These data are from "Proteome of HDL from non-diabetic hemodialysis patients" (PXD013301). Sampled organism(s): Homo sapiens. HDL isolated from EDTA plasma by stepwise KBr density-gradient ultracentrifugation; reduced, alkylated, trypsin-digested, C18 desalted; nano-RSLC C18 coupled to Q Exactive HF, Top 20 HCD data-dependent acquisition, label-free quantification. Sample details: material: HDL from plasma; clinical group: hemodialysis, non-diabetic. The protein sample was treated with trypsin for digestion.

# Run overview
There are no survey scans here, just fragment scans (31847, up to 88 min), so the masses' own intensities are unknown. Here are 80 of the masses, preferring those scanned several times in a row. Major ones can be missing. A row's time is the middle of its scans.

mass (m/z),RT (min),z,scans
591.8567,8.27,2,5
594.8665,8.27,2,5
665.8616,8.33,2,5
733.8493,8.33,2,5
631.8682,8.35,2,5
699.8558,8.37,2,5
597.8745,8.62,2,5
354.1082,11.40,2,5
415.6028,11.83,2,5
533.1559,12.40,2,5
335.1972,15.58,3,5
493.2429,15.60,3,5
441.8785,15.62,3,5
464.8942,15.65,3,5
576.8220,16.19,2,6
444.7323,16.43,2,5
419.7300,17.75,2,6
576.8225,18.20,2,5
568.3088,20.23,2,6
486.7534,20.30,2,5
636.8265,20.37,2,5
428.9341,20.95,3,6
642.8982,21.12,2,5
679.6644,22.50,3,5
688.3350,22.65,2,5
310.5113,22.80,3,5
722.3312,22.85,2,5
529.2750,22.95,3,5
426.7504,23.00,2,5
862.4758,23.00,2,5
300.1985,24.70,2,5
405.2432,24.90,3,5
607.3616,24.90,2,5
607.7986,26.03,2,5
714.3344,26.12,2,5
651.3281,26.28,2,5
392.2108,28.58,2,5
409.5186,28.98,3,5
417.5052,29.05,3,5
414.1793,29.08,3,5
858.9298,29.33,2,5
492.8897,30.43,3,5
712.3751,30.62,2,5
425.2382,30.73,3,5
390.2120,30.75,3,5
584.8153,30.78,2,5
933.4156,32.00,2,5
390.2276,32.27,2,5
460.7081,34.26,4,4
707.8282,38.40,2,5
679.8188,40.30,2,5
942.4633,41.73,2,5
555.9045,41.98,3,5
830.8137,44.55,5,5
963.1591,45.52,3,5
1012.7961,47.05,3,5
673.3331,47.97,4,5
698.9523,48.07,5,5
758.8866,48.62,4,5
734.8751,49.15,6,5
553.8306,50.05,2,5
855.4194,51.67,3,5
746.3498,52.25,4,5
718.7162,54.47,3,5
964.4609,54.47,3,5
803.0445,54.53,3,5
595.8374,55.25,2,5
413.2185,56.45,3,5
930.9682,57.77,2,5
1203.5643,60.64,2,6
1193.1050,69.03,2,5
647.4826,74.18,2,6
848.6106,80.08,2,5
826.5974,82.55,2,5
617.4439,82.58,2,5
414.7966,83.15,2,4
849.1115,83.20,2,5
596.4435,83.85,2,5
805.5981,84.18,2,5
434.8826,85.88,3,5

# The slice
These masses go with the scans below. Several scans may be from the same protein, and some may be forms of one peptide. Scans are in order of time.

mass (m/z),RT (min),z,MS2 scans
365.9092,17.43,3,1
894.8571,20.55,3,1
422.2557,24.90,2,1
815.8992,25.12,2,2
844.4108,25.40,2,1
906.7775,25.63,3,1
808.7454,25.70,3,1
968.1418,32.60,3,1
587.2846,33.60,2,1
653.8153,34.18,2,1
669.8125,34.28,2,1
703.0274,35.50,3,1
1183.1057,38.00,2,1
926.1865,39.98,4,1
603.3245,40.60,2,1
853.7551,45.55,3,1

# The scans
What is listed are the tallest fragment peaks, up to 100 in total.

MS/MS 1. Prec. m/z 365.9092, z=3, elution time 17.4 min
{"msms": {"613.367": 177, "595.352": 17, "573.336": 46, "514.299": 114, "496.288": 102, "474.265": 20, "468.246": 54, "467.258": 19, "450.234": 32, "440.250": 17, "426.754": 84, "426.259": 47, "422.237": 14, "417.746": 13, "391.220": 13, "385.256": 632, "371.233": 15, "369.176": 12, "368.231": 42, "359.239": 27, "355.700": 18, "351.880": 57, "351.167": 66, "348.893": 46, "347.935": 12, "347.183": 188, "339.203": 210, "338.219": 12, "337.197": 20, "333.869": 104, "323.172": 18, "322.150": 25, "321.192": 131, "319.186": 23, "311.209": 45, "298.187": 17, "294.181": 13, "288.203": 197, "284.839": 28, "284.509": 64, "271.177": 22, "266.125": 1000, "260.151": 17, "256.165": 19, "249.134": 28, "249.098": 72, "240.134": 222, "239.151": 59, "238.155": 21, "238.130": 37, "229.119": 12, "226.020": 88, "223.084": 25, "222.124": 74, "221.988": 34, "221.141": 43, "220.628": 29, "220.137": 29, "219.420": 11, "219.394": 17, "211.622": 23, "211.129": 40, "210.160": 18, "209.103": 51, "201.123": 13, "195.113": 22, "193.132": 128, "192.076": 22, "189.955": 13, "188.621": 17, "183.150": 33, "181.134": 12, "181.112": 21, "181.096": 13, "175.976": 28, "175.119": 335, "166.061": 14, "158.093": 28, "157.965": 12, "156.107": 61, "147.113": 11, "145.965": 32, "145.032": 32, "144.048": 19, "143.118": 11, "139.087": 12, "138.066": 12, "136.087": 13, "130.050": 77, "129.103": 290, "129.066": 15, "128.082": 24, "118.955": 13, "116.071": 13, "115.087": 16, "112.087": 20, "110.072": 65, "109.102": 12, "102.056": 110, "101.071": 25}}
Interpretation: TLRALRPLR (prob. 0.95)
Protein: Sodium channel protein type 10 subunit alpha (SCN10A, Q9Y5Y9) (or a close relative)
Identified fragments: {"175.12": "y_1+", "288.20": "y_2+", "385.26": "y_3+", "193.13": "y_3++", "158.09": "y_1-NH3+", "368.23": "y_3-NH3+", "112.09": "R-NH3 immonium"}

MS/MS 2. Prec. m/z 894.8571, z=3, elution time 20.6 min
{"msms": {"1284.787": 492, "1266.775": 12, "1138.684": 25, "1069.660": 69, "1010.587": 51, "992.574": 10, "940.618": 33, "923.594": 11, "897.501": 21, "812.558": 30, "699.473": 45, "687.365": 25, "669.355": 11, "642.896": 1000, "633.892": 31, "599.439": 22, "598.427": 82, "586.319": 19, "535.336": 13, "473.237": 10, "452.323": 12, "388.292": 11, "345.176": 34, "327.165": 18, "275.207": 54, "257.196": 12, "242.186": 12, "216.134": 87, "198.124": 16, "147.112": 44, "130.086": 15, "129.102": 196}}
Interpretation: SKISVLANTLINPQPITTFQQKIK (prob. 0.35); alternatively something else (prob. 0.65)
Identified fragments: {"147.11": "y_1+", "388.29": "y_3+", "992.57": "y_17++", "216.13": "b_2+", "129.10": "y_1-H2O+", "130.09": "y_1-NH3+", "242.19": "y_2-H2O+", "198.12": "b_2-H2O+", "897.50": "b_9-NH3+", "1010.59": "b_10-NH3+"}

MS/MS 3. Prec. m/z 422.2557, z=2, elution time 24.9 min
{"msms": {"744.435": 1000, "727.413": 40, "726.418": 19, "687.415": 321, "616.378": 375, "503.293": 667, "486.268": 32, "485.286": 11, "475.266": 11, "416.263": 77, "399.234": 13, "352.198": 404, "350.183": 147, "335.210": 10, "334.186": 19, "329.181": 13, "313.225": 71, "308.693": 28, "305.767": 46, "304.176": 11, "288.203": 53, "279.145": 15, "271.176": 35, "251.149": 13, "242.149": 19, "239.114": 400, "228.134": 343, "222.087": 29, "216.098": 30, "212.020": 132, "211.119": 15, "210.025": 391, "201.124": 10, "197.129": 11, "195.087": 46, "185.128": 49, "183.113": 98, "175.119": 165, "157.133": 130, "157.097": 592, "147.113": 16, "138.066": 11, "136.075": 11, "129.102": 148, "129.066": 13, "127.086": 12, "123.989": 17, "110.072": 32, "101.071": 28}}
Interpretation: VGALSQLR (prob. 0.99)
Protein: Protein MENT (MENT, Q9BUN1)
Identified fragments: {"175.12": "y_1+", "288.20": "y_2+", "416.26": "y_3+", "503.29": "y_4+", "616.38": "y_5+", "308.69": "y_5++", "687.42": "y_6+", "744.44": "y_7+", "157.10": "b_2+", "228.13": "b_3+", "271.18": "y_2-NH3+", "399.23": "y_3-NH3+", "485.29": "y_4-H2O+", "486.27": "y_4-NH3+", "727.41": "y_7-NH3+", "129.10": "a_2+", "129.07": "internal GA", "157.13": "internal AL-CO", "183.11": "internal LS-H2O", "185.13": "internal AL", "201.12": "internal LS", "216.10": "internal SQ", "242.15": "internal QL", "329.18": "internal LSQ", "101.07": "Q immonium"}

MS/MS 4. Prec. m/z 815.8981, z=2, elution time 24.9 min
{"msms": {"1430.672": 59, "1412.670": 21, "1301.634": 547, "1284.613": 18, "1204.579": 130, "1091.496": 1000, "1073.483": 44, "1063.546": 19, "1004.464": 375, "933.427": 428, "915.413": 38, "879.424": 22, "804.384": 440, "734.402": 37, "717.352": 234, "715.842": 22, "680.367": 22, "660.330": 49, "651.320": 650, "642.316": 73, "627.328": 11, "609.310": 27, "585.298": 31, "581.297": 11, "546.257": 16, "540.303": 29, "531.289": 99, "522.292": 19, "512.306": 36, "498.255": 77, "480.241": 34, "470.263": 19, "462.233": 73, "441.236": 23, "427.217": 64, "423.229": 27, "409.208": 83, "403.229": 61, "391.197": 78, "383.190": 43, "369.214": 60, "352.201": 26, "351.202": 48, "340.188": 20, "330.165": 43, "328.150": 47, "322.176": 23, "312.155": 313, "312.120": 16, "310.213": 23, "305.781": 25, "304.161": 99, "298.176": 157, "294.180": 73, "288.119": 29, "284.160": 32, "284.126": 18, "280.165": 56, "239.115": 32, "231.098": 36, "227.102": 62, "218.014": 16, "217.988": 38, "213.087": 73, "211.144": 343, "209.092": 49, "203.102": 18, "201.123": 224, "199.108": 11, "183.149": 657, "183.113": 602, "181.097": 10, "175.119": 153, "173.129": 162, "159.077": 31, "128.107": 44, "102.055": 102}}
Interpretation: VTEPISAESGEQVER (prob. 0.99)
Protein: Apolipoprotein L1 (APOL1, O14791)
Identified fragments: {"175.12": "y_1+", "304.16": "y_2+", "403.23": "y_3+", "531.29": "y_4+", "660.33": "y_5+", "717.35": "y_6+", "804.38": "y_7+", "933.43": "y_8+", "1004.46": "y_9+", "1091.50": "y_10+", "546.26": "y_10++", "1204.58": "y_11+", "1301.63": "y_12+", "651.32": "y_12++", "1430.67": "y_13+", "715.84": "y_13++", "201.12": "b_2+", "330.17": "b_3+", "427.22": "b_4+", "540.30": "b_5+", "642.32": "y_5-H2O+", "915.41": "y_8-H2O+", "1073.48": "y_10-H2O+", "1284.61": "y_12-NH3+", "1412.67": "y_13-H2O+", "183.11": "b_2-H2O+", "312.16": "b_3-H2O+", "409.21": "b_4-H2O+", "522.29": "b_5-H2O+", "680.37": "b_7-H2O+", "173.13": "a_2+", "512.31": "a_5+", "159.08": "internal SA", "183.15": "internal PI-CO", "199.11": "internal EP-CO", "203.10": "internal TE-CO", "209.09": "internal EP-H2O", "211.14": "internal PI", "213.09": "internal TE-H2O", "227.10": "internal EP", "231.10": "internal TE", "280.17": "internal PIS-H2O", "288.12": "internal SAE", "298.18": "internal PIS", "322.18": "internal EPI-H2O", "328.15": "internal TEP", "340.19": "internal EPI", "369.21": "internal PISA", "441.24": "internal TEPI", "498.26": "internal PISAE", "102.06": "E immonium"}

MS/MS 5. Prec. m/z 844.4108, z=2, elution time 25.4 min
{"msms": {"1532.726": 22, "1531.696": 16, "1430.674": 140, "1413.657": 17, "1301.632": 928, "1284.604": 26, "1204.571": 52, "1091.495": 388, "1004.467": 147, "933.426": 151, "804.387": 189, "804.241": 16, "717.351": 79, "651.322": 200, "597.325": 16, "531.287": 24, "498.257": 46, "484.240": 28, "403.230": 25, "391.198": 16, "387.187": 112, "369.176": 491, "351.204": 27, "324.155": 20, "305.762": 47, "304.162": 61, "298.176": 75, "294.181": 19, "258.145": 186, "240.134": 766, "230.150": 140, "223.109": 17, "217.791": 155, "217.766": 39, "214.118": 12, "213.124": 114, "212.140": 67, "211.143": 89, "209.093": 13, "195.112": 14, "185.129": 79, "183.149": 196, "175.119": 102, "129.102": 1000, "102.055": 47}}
Compared with scan 4, this peptide measures about 57.03 Da heavier. Recurring here: that scan's y_7+, y_8+, y_9+, y_10+, y_11+, y_12+, y_12++ and y_13+. Moved by the same mass: that scan's b_2+ to 258.15, b_3+ to 387.19, b_4+ to 484.24, b_5+ to 597.33.
Interpretation: [Carbamidomethyl]-VTEPISAESGEQVER (prob. 0.70); alternatively something else (prob. 0.30)
Protein: Apolipoprotein L1 (APOL1, O14791), if the peptide is right
Identified fragments: {"175.12": "y_1+", "304.16": "y_2+", "403.23": "y_3+", "531.29": "y_4+", "717.35": "y_6+", "804.39": "y_7+", "933.43": "y_8+", "1004.47": "y_9+", "1091.50": "y_10+", "1204.57": "y_11+", "1301.63": "y_12+", "651.32": "y_12++", "1430.67": "y_13+", "258.15": "b_2+", "387.19": "b_3+", "484.24": "b_4+", "597.33": "b_5+", "1284.60": "y_12-NH3+", "1413.66": "y_13-NH3+", "240.13": "b_2-H2O+", "369.18": "b_3-H2O+", "129.10": "a_1+", "230.15": "a_2+", "183.15": "internal PI-CO", "211.14": "internal PI", "298.18": "internal PIS", "498.26": "internal PISAE", "102.06": "E immonium"}

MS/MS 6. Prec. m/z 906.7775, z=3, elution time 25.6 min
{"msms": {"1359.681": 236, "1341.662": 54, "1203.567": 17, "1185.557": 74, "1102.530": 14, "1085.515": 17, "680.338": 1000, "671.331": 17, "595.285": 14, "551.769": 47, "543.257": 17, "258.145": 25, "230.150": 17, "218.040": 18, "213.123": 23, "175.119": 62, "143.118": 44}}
Interpretation: KTEGVS[Phospho]PIPQEIFEYLM[Oxidation]DRLEK (prob. 0.35); alternatively something else (prob. 0.65)
Protein: Peregrin (BRPF1, P55201), if the peptide is right
Identified fragments: {"1102.53": "y_17++", "230.15": "b_2+", "258.15": "b_5++", "1359.68": "b_12+", "680.34": "b_12++", "213.12": "b_2-NH3+", "1341.66": "b_12-H2O+", "671.33": "b_12-H2O++"}

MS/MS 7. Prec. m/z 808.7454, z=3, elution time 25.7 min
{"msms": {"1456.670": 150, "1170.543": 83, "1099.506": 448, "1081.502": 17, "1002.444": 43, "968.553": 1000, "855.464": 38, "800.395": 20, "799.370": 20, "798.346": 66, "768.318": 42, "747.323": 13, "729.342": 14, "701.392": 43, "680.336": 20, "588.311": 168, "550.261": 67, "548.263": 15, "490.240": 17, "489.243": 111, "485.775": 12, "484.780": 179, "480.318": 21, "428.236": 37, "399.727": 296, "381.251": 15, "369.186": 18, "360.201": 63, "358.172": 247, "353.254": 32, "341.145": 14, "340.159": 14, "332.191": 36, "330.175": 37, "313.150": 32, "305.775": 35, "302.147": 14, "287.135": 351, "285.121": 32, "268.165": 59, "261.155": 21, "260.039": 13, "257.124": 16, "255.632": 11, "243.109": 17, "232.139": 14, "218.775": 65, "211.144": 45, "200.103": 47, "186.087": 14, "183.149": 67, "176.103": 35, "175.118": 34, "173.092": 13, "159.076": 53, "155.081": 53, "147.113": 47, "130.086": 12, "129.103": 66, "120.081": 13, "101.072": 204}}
Interpretation: none found

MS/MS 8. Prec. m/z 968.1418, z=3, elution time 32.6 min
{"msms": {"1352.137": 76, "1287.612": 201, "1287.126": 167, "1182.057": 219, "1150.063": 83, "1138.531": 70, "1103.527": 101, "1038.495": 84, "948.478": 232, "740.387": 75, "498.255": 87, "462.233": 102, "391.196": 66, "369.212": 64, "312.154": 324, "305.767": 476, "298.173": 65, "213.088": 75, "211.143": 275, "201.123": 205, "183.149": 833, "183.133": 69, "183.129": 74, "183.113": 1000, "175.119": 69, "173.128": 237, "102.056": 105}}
Interpretation: VTEPISAESGEQVERVNEPSILEM[Oxidation]SR (prob. 0.40); alternatively something else (prob. 0.60)
Protein: Apolipoprotein L1 (APOL1, O14791), if the peptide is right
Identified fragments: {"175.12": "y_1+", "948.48": "y_8+", "1038.50": "y_18++", "1138.53": "y_20++", "1182.06": "y_21++", "1287.13": "y_23++", "201.12": "b_2+", "1150.06": "y_21-CH4SO++", "183.11": "b_2-H2O+", "312.15": "b_3-H2O+", "173.13": "a_2+", "183.15": "internal PI-CO", "211.14": "internal PI", "298.17": "internal PIS", "369.21": "internal PISA", "498.26": "internal PISAE", "102.06": "E immonium"}

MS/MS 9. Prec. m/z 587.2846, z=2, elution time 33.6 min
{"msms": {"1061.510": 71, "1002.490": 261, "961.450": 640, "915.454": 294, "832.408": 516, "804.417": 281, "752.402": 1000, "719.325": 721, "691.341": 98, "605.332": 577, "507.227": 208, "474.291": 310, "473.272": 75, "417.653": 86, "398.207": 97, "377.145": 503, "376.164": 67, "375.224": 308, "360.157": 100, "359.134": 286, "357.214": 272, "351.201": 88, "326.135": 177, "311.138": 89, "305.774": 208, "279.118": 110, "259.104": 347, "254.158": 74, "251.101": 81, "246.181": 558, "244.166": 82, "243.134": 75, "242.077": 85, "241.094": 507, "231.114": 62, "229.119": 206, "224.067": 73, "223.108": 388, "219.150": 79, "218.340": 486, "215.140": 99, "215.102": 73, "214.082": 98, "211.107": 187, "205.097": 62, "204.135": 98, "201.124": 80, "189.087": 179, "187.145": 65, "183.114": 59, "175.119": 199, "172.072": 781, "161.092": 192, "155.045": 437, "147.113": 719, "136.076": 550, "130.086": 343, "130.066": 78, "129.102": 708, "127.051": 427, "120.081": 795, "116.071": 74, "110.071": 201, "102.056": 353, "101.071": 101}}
Interpretation: GNSYFMVEVK (prob. 0.99)
Protein: Beta-Ala-His dipeptidase (CNDP1, Q96KN2)
Identified fragments: {"147.11": "y_1+", "246.18": "y_2+", "375.22": "y_3+", "474.29": "y_4+", "605.33": "y_5+", "752.40": "y_6+", "1002.49": "y_8+", "172.07": "b_2+", "259.10": "b_3+", "129.10": "y_1-H2O+", "130.09": "y_1-NH3+", "357.21": "y_3-H2O+", "155.05": "b_2-NH3+", "241.09": "b_3-H2O+", "242.08": "b_3-NH3+", "201.12": "internal VE-CO", "211.11": "internal VE-H2O", "223.11": "internal SY-CO", "229.12": "internal VE", "231.11": "internal MV", "251.10": "internal SY", "279.12": "internal FM", "311.14": "internal YF", "360.16": "internal MVE", "507.23": "internal FMVE", "102.06": "E immonium", "120.08": "F immonium", "136.08": "Y immonium"}

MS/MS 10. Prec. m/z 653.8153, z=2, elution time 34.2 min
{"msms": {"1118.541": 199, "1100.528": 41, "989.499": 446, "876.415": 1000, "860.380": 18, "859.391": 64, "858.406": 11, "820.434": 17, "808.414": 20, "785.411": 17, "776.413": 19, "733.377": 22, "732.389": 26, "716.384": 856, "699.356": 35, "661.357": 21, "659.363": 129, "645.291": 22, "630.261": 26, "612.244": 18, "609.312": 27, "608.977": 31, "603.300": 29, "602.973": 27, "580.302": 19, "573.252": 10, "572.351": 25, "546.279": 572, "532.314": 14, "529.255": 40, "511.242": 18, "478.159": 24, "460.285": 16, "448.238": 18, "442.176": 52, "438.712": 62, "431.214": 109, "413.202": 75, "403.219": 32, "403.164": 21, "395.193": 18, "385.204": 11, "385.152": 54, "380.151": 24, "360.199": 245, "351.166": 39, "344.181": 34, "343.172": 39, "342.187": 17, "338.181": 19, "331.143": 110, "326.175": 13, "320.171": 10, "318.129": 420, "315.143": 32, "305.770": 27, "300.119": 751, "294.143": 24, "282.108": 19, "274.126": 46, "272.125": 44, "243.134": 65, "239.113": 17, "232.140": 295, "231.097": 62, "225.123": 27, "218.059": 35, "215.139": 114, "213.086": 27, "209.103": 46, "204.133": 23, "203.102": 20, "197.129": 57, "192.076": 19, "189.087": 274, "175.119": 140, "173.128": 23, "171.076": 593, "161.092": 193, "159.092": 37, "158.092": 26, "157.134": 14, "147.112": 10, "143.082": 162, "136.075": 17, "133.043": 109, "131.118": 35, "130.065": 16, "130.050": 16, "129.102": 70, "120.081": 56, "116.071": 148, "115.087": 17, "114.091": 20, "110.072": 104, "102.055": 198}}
Interpretation: STELC[Carbamidomethyl]GLWQGR (prob. 0.99)
Protein: Phosphatidylcholine-sterol acyltransferase (LCAT, P04180)
Identified fragments: {"175.12": "y_1+", "232.14": "y_2+", "360.20": "y_3+", "546.28": "y_4+", "659.36": "y_5+", "716.38": "y_6+", "876.42": "y_7+", "438.71": "y_7++", "989.50": "y_8+", "1118.54": "y_9+", "189.09": "b_2+", "318.13": "b_3+", "431.21": "b_4+", "158.09": "y_1-NH3+", "342.19": "y_3-H2O+", "343.17": "y_3-NH3+", "529.26": "y_4-NH3+", "699.36": "y_6-NH3+", "859.39": "y_7-NH3+", "1100.53": "y_9-H2O+", "171.08": "b_2-H2O+", "300.12": "b_3-H2O+", "413.20": "b_4-H2O+", "630.26": "b_6-H2O+", "161.09": "a_2+", "403.22": "a_4+", "203.10": "internal TE-CO", "213.09": "internal TE-H2O", "215.14": "internal EL-CO", "218.06": "internal C[Carbamidomethyl]G", "225.12": "internal EL-H2O", "231.10": "internal TE", "243.13": "internal EL", "315.14": "internal WQ", "331.14": "internal LC[Carbamidomethyl]G", "344.18": "internal TEL", "385.15": "internal ELC[Carbamidomethyl]-H2O", "403.16": "internal ELC[Carbamidomethyl]", "102.06": "E immonium", "133.04": "C(cam) immonium", "159.09": "W immonium"}

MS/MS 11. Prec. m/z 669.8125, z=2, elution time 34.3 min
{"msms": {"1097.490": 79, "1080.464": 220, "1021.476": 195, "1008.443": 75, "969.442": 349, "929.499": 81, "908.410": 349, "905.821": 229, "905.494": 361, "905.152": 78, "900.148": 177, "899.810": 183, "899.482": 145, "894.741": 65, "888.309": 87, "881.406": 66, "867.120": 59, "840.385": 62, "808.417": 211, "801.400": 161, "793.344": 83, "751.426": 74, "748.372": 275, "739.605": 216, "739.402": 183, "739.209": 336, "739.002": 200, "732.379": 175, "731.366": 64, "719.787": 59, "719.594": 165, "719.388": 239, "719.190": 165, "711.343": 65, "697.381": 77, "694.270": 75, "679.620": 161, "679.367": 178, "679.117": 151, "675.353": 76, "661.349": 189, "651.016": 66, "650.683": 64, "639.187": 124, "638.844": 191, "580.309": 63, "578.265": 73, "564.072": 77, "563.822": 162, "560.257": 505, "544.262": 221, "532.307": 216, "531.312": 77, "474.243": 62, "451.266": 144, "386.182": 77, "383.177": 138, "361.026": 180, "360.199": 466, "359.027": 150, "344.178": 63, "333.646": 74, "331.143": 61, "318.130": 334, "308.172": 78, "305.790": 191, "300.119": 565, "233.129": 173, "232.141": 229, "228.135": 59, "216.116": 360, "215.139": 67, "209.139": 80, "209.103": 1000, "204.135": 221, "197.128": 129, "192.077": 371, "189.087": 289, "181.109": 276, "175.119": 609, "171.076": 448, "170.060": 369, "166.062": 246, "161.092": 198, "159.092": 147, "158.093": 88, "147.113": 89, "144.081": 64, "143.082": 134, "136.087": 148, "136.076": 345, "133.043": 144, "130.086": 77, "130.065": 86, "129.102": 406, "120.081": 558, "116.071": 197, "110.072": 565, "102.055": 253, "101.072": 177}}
Relative to scan 10, the neutral mass is about 31.99 Da heavier. Recurring here: that scan's b_2+, b_3+, y_1+, y_2+ and y_3+. Moved by the same mass: scan 10's y_4+ to 578.27, y_6+ to 748.37, y_7+ to 908.41.
Interpretation: STELC[Carbamidomethyl]GLW[Dioxidation]QGR (prob. 0.90)
Protein: Phosphatidylcholine-sterol acyltransferase (LCAT, P04180)
Identified fragments: {"175.12": "y_1+", "232.14": "y_2+", "360.20": "y_3+", "578.27": "y_4+", "748.37": "y_6+", "908.41": "y_7+", "189.09": "b_2+", "318.13": "b_3+", "158.09": "y_1-NH3+", "560.26": "y_4-H2O+", "171.08": "b_2-H2O+", "300.12": "b_3-H2O+", "161.09": "a_2+", "331.14": "internal LC[Carbamidomethyl]G", "101.07": "Q immonium", "102.06": "E immonium", "133.04": "C(cam) immonium", "159.09": "W immonium"}

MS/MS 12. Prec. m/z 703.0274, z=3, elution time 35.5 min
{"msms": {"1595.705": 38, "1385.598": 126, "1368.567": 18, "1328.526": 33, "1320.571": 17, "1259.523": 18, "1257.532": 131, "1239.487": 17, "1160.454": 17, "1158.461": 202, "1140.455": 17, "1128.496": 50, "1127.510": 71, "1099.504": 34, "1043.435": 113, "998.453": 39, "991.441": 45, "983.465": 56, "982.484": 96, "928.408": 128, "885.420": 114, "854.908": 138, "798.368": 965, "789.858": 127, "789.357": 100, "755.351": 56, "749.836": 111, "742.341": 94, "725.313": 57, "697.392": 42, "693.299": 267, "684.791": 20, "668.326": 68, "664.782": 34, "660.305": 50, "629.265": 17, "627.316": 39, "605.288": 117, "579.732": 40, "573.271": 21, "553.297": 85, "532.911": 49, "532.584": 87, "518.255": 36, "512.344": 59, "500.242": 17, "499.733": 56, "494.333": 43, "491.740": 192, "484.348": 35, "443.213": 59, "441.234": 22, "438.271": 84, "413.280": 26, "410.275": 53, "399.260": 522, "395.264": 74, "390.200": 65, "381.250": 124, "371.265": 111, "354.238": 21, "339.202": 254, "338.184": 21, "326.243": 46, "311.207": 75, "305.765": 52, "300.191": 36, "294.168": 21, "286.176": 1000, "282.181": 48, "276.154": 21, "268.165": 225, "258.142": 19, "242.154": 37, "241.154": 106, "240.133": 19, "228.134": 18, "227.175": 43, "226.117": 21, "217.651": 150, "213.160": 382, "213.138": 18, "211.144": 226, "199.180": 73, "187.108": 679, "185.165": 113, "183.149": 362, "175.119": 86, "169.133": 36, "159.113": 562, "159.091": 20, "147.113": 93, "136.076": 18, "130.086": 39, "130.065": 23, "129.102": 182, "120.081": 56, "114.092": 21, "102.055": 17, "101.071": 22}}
Interpretation: SVVLIPLGAVDDGEHSQNEK (prob. 0.99)
Protein: Beta-Ala-His dipeptidase (CNDP1, Q96KN2)
Identified fragments: {"147.11": "y_1+", "276.15": "y_2+", "390.20": "y_3+", "518.26": "y_4+", "605.29": "y_5+", "742.34": "y_6+", "928.41": "y_8+", "1043.44": "y_9+", "1158.46": "y_10+", "579.73": "y_10++", "1257.53": "y_11+", "629.27": "y_11++", "664.78": "y_12++", "1385.60": "y_13+", "693.30": "y_13++", "749.84": "y_14++", "1595.71": "y_15+", "798.37": "y_15++", "854.91": "y_16++", "187.11": "b_2+", "286.18": "b_3+", "399.26": "b_4+", "512.34": "b_5+", "129.10": "y_1-H2O+", "130.09": "y_1-NH3+", "258.14": "y_2-H2O+", "500.24": "y_4-H2O+", "725.31": "y_6-NH3+", "1140.46": "y_10-H2O+", "1368.57": "y_13-NH3+", "684.79": "y_13-NH3++", "789.36": "y_15-H2O++", "789.86": "y_15-NH3++", "268.17": "b_3-H2O+", "381.25": "b_4-H2O+", "494.33": "b_5-H2O+", "159.11": "a_2+", "371.27": "a_4+", "484.35": "a_5+", "183.15": "internal IP-CO", "185.17": "internal VL-CO", "199.18": "internal LI-CO", "211.14": "internal IP", "213.16": "internal VL", "227.18": "internal LI", "228.13": "internal GAV", "326.24": "internal VLI", "339.20": "internal PLGA", "438.27": "internal PLGAV", "553.30": "internal PLGAVD", "101.07": "Q immonium", "102.06": "E immonium"}

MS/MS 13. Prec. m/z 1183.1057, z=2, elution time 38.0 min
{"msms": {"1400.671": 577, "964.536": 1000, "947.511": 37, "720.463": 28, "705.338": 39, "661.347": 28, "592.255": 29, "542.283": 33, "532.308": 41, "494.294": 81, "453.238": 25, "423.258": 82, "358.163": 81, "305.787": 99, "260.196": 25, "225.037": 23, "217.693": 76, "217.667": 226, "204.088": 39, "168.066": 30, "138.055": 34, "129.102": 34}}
Interpretation: VTEMYFQLKEMNEKVSFIK selected as M+1 (prob. 0.30); alternatively something else (prob. 0.70)
Protein: Transient receptor potential cation channel subfamily M member 6 (TRPM6, Q9BX84), if the peptide is right
Identified fragments: {"260.20": "y_2+", "494.29": "y_4+", "964.54": "y_8+", "1400.67": "b_11+", "129.10": "y_1-H2O+", "947.51": "y_8-NH3+"}

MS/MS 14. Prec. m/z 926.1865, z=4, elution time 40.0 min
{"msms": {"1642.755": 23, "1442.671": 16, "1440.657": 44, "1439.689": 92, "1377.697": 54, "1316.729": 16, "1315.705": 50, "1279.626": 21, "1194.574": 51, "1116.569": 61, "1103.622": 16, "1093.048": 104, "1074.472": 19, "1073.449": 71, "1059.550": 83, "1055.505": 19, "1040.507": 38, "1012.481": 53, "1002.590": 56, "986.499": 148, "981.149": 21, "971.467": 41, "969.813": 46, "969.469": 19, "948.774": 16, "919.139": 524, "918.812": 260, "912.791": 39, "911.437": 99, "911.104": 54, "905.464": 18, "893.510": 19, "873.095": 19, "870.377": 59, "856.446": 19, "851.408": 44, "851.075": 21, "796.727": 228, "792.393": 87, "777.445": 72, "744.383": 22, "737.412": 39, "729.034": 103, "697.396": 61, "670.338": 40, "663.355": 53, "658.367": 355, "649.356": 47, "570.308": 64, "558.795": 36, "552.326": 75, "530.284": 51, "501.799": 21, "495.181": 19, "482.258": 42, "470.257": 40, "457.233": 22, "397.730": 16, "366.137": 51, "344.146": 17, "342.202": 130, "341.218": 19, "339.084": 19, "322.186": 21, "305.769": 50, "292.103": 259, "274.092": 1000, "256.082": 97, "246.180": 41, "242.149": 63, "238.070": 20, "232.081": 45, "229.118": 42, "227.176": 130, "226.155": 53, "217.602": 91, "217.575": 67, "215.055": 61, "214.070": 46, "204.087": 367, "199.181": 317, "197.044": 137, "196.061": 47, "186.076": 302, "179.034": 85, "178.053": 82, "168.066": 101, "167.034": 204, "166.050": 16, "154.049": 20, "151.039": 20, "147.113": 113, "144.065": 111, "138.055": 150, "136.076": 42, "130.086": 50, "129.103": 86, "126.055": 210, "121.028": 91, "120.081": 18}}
Interpretation: LLDLDPRPTMDGDPDTPKPVSFTVK plus O-linked sugar of composition HexNAc1Hex1NeuAc2 (+947.323 Da), site not determined (prob. 0.90)
Protein: Cathelicidin antimicrobial peptide (CAMP, P49913)
Identified fragments: {"147.11": "y_1+", "246.18": "y_2+", "777.45": "y_7+", "1002.59": "y_9+", "501.80": "y_9++", "552.33": "y_10++", "1315.71": "y_12+", "658.37": "y_12++", "744.38": "y_14++", "1093.05": "y_20++", "729.03": "y_20+++", "227.18": "b_2+", "342.20": "b_3+", "570.31": "b_5+", "1439.69": "b_13+", "129.10": "y_1-H2O+", "130.09": "y_1-NH3+", "649.36": "b_6-H2O+", "199.18": "a_2+", "138.06": "HexNAc fragment", "144.07": "HexNAc fragment", "168.07": "HexNAc-2H2O", "186.08": "HexNAc-H2O", "204.09": "HexNAc", "274.09": "NeuAc-H2O", "292.10": "NeuAc", "366.14": "HexHexNAc", "918.81": "Y0+++", "986.50": "Y1+++", "1377.70": "Y0++", "226.16": "internal PK", "229.12": "internal LD", "344.15": "internal DLD", "120.08": "F immonium", "919.14": "Y0+++ isotope"}

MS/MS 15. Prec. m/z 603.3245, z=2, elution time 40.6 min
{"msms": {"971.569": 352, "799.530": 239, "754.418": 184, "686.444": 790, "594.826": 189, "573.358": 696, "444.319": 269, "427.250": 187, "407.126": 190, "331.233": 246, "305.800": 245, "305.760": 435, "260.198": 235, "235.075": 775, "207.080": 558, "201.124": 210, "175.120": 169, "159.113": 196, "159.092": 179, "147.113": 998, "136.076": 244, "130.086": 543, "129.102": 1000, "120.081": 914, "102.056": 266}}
Interpretation: M[Oxidation]SGDLLELALK (prob. 0.99)
Protein: Proprotein convertase subtilisin/kexin type 9 (PCSK9, Q8NBP7)
Identified fragments: {"147.11": "y_1+", "260.20": "y_2+", "331.23": "y_3+", "444.32": "y_4+", "573.36": "y_5+", "686.44": "y_6+", "799.53": "y_7+", "971.57": "y_9+", "235.08": "b_2+", "407.13": "b_4+", "129.10": "y_1-H2O+", "130.09": "y_1-NH3+", "207.08": "a_2+", "102.06": "E immonium"}

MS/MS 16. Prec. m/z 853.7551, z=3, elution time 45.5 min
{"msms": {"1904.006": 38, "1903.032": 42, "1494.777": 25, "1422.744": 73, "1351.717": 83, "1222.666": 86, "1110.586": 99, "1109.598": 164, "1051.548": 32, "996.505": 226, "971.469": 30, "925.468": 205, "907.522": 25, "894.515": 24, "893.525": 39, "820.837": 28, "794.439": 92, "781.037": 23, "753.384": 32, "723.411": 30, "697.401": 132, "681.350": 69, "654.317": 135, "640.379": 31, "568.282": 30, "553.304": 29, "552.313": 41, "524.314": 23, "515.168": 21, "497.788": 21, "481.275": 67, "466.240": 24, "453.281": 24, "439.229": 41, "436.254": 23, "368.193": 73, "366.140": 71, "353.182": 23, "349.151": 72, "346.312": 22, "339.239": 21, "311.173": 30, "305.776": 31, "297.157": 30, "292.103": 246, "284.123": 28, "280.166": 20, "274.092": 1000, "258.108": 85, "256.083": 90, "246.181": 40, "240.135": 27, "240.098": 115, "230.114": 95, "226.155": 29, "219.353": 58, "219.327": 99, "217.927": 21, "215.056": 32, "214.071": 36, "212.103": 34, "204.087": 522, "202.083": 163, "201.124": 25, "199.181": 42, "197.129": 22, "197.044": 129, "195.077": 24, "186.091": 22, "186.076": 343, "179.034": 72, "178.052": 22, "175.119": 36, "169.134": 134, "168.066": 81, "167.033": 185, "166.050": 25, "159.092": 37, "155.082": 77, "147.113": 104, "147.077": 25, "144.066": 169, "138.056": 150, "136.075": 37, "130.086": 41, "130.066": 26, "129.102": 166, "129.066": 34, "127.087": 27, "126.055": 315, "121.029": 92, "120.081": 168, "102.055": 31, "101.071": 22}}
Interpretation: LAGPAAAELLAATVSTGFSR + O-linked sugar of composition HexNAc1Hex1NeuAc1 (+656.228 Da) (site open) (prob. 0.90)
Protein: Protein MENT (MENT, Q9BUN1)
Identified fragments: {"175.12": "y_1+", "466.24": "y_4+", "654.32": "y_6+", "753.38": "y_7+", "925.47": "y_9+", "996.51": "y_10+", "1109.60": "y_11+", "1222.67": "y_12+", "1351.72": "y_13+", "1422.74": "y_14+", "481.28": "b_6+", "552.31": "b_7+", "681.35": "b_8+", "794.44": "b_9+", "907.52": "b_10+", "368.19": "y_7-H2O++", "453.28": "a_6+", "524.31": "a_7+", "138.06": "HexNAc fragment", "144.07": "HexNAc fragment", "168.07": "HexNAc-2H2O", "186.08": "HexNAc-H2O", "204.09": "HexNAc", "274.09": "NeuAc-H2O", "292.10": "NeuAc", "366.14": "HexHexNAc", "1903.03": "Y0+", "101.07": "internal AG-CO", "127.09": "internal GP-CO", "129.07": "internal AG", "155.08": "internal GP", "201.12": "internal TV", "240.14": "internal PAA", "297.16": "internal AGPA", "311.17": "internal PAAA", "102.06": "E immonium", "120.08": "F immonium"}

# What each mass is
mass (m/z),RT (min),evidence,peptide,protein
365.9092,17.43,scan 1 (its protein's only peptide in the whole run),TLRALRPLR,SCN10A (or a close relative) (rests on one peptide)
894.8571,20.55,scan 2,SKISVLANTLINPQPITTFQQKIK (only a guess),-
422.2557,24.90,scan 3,VGALSQLR,MENT
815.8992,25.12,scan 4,VTEPISAESGEQVER,APOL1
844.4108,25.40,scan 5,[Carbamidomethyl]-VTEPISAESGEQVER (uncertain),"APOL1, if the peptide is right"
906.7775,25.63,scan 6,KTEGVS[Phospho]PIPQEIFEYLM[Oxidation]DRLEK (only a guess),"BRPF1, if the peptide is right"
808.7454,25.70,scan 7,unknown,-
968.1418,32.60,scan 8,VTEPISAESGEQVERVNEPSILEM[Oxidation]SR (only a guess),"APOL1, if the peptide is right"
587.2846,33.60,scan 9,GNSYFMVEVK,CNDP1
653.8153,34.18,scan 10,STELC[Carbamidomethyl]GLWQGR,LCAT
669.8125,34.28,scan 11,STELC[Carbamidomethyl]GLW[Dioxidation]QGR,LCAT
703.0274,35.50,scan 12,SVVLIPLGAVDDGEHSQNEK,CNDP1
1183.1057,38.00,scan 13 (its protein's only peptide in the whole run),VTEMYFQLKEMNEKVSFIK selected as M+1 (only a guess),"TRPM6, if the peptide is right (rests on one peptide)"
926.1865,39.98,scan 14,"LLDLDPRPTMDGDPDTPKPVSFTVK, carrying O-linked sugar of composition HexNAc1Hex1NeuAc2 (+947.323 Da) at an undetermined site",CAMP
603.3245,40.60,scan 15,M[Oxidation]SGDLLELALK,PCSK9
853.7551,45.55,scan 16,"LAGPAAAELLAATVSTGFSR and O-linked sugar of composition HexNAc1Hex1NeuAc1 (+656.228 Da), position not fixed by the fragments",MENT

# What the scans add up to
- Scans 3 and 16: 2 peptides of Protein MENT (MENT, Q9BUN1). These scans cover residues 77-96 and 235-242 of its 341 residues.
- Scans 9 and 12: 2 peptides of Beta-Ala-His dipeptidase (CNDP1, Q96KN2). These scans cover residues 245-254 and 464-483 of its 507 residues.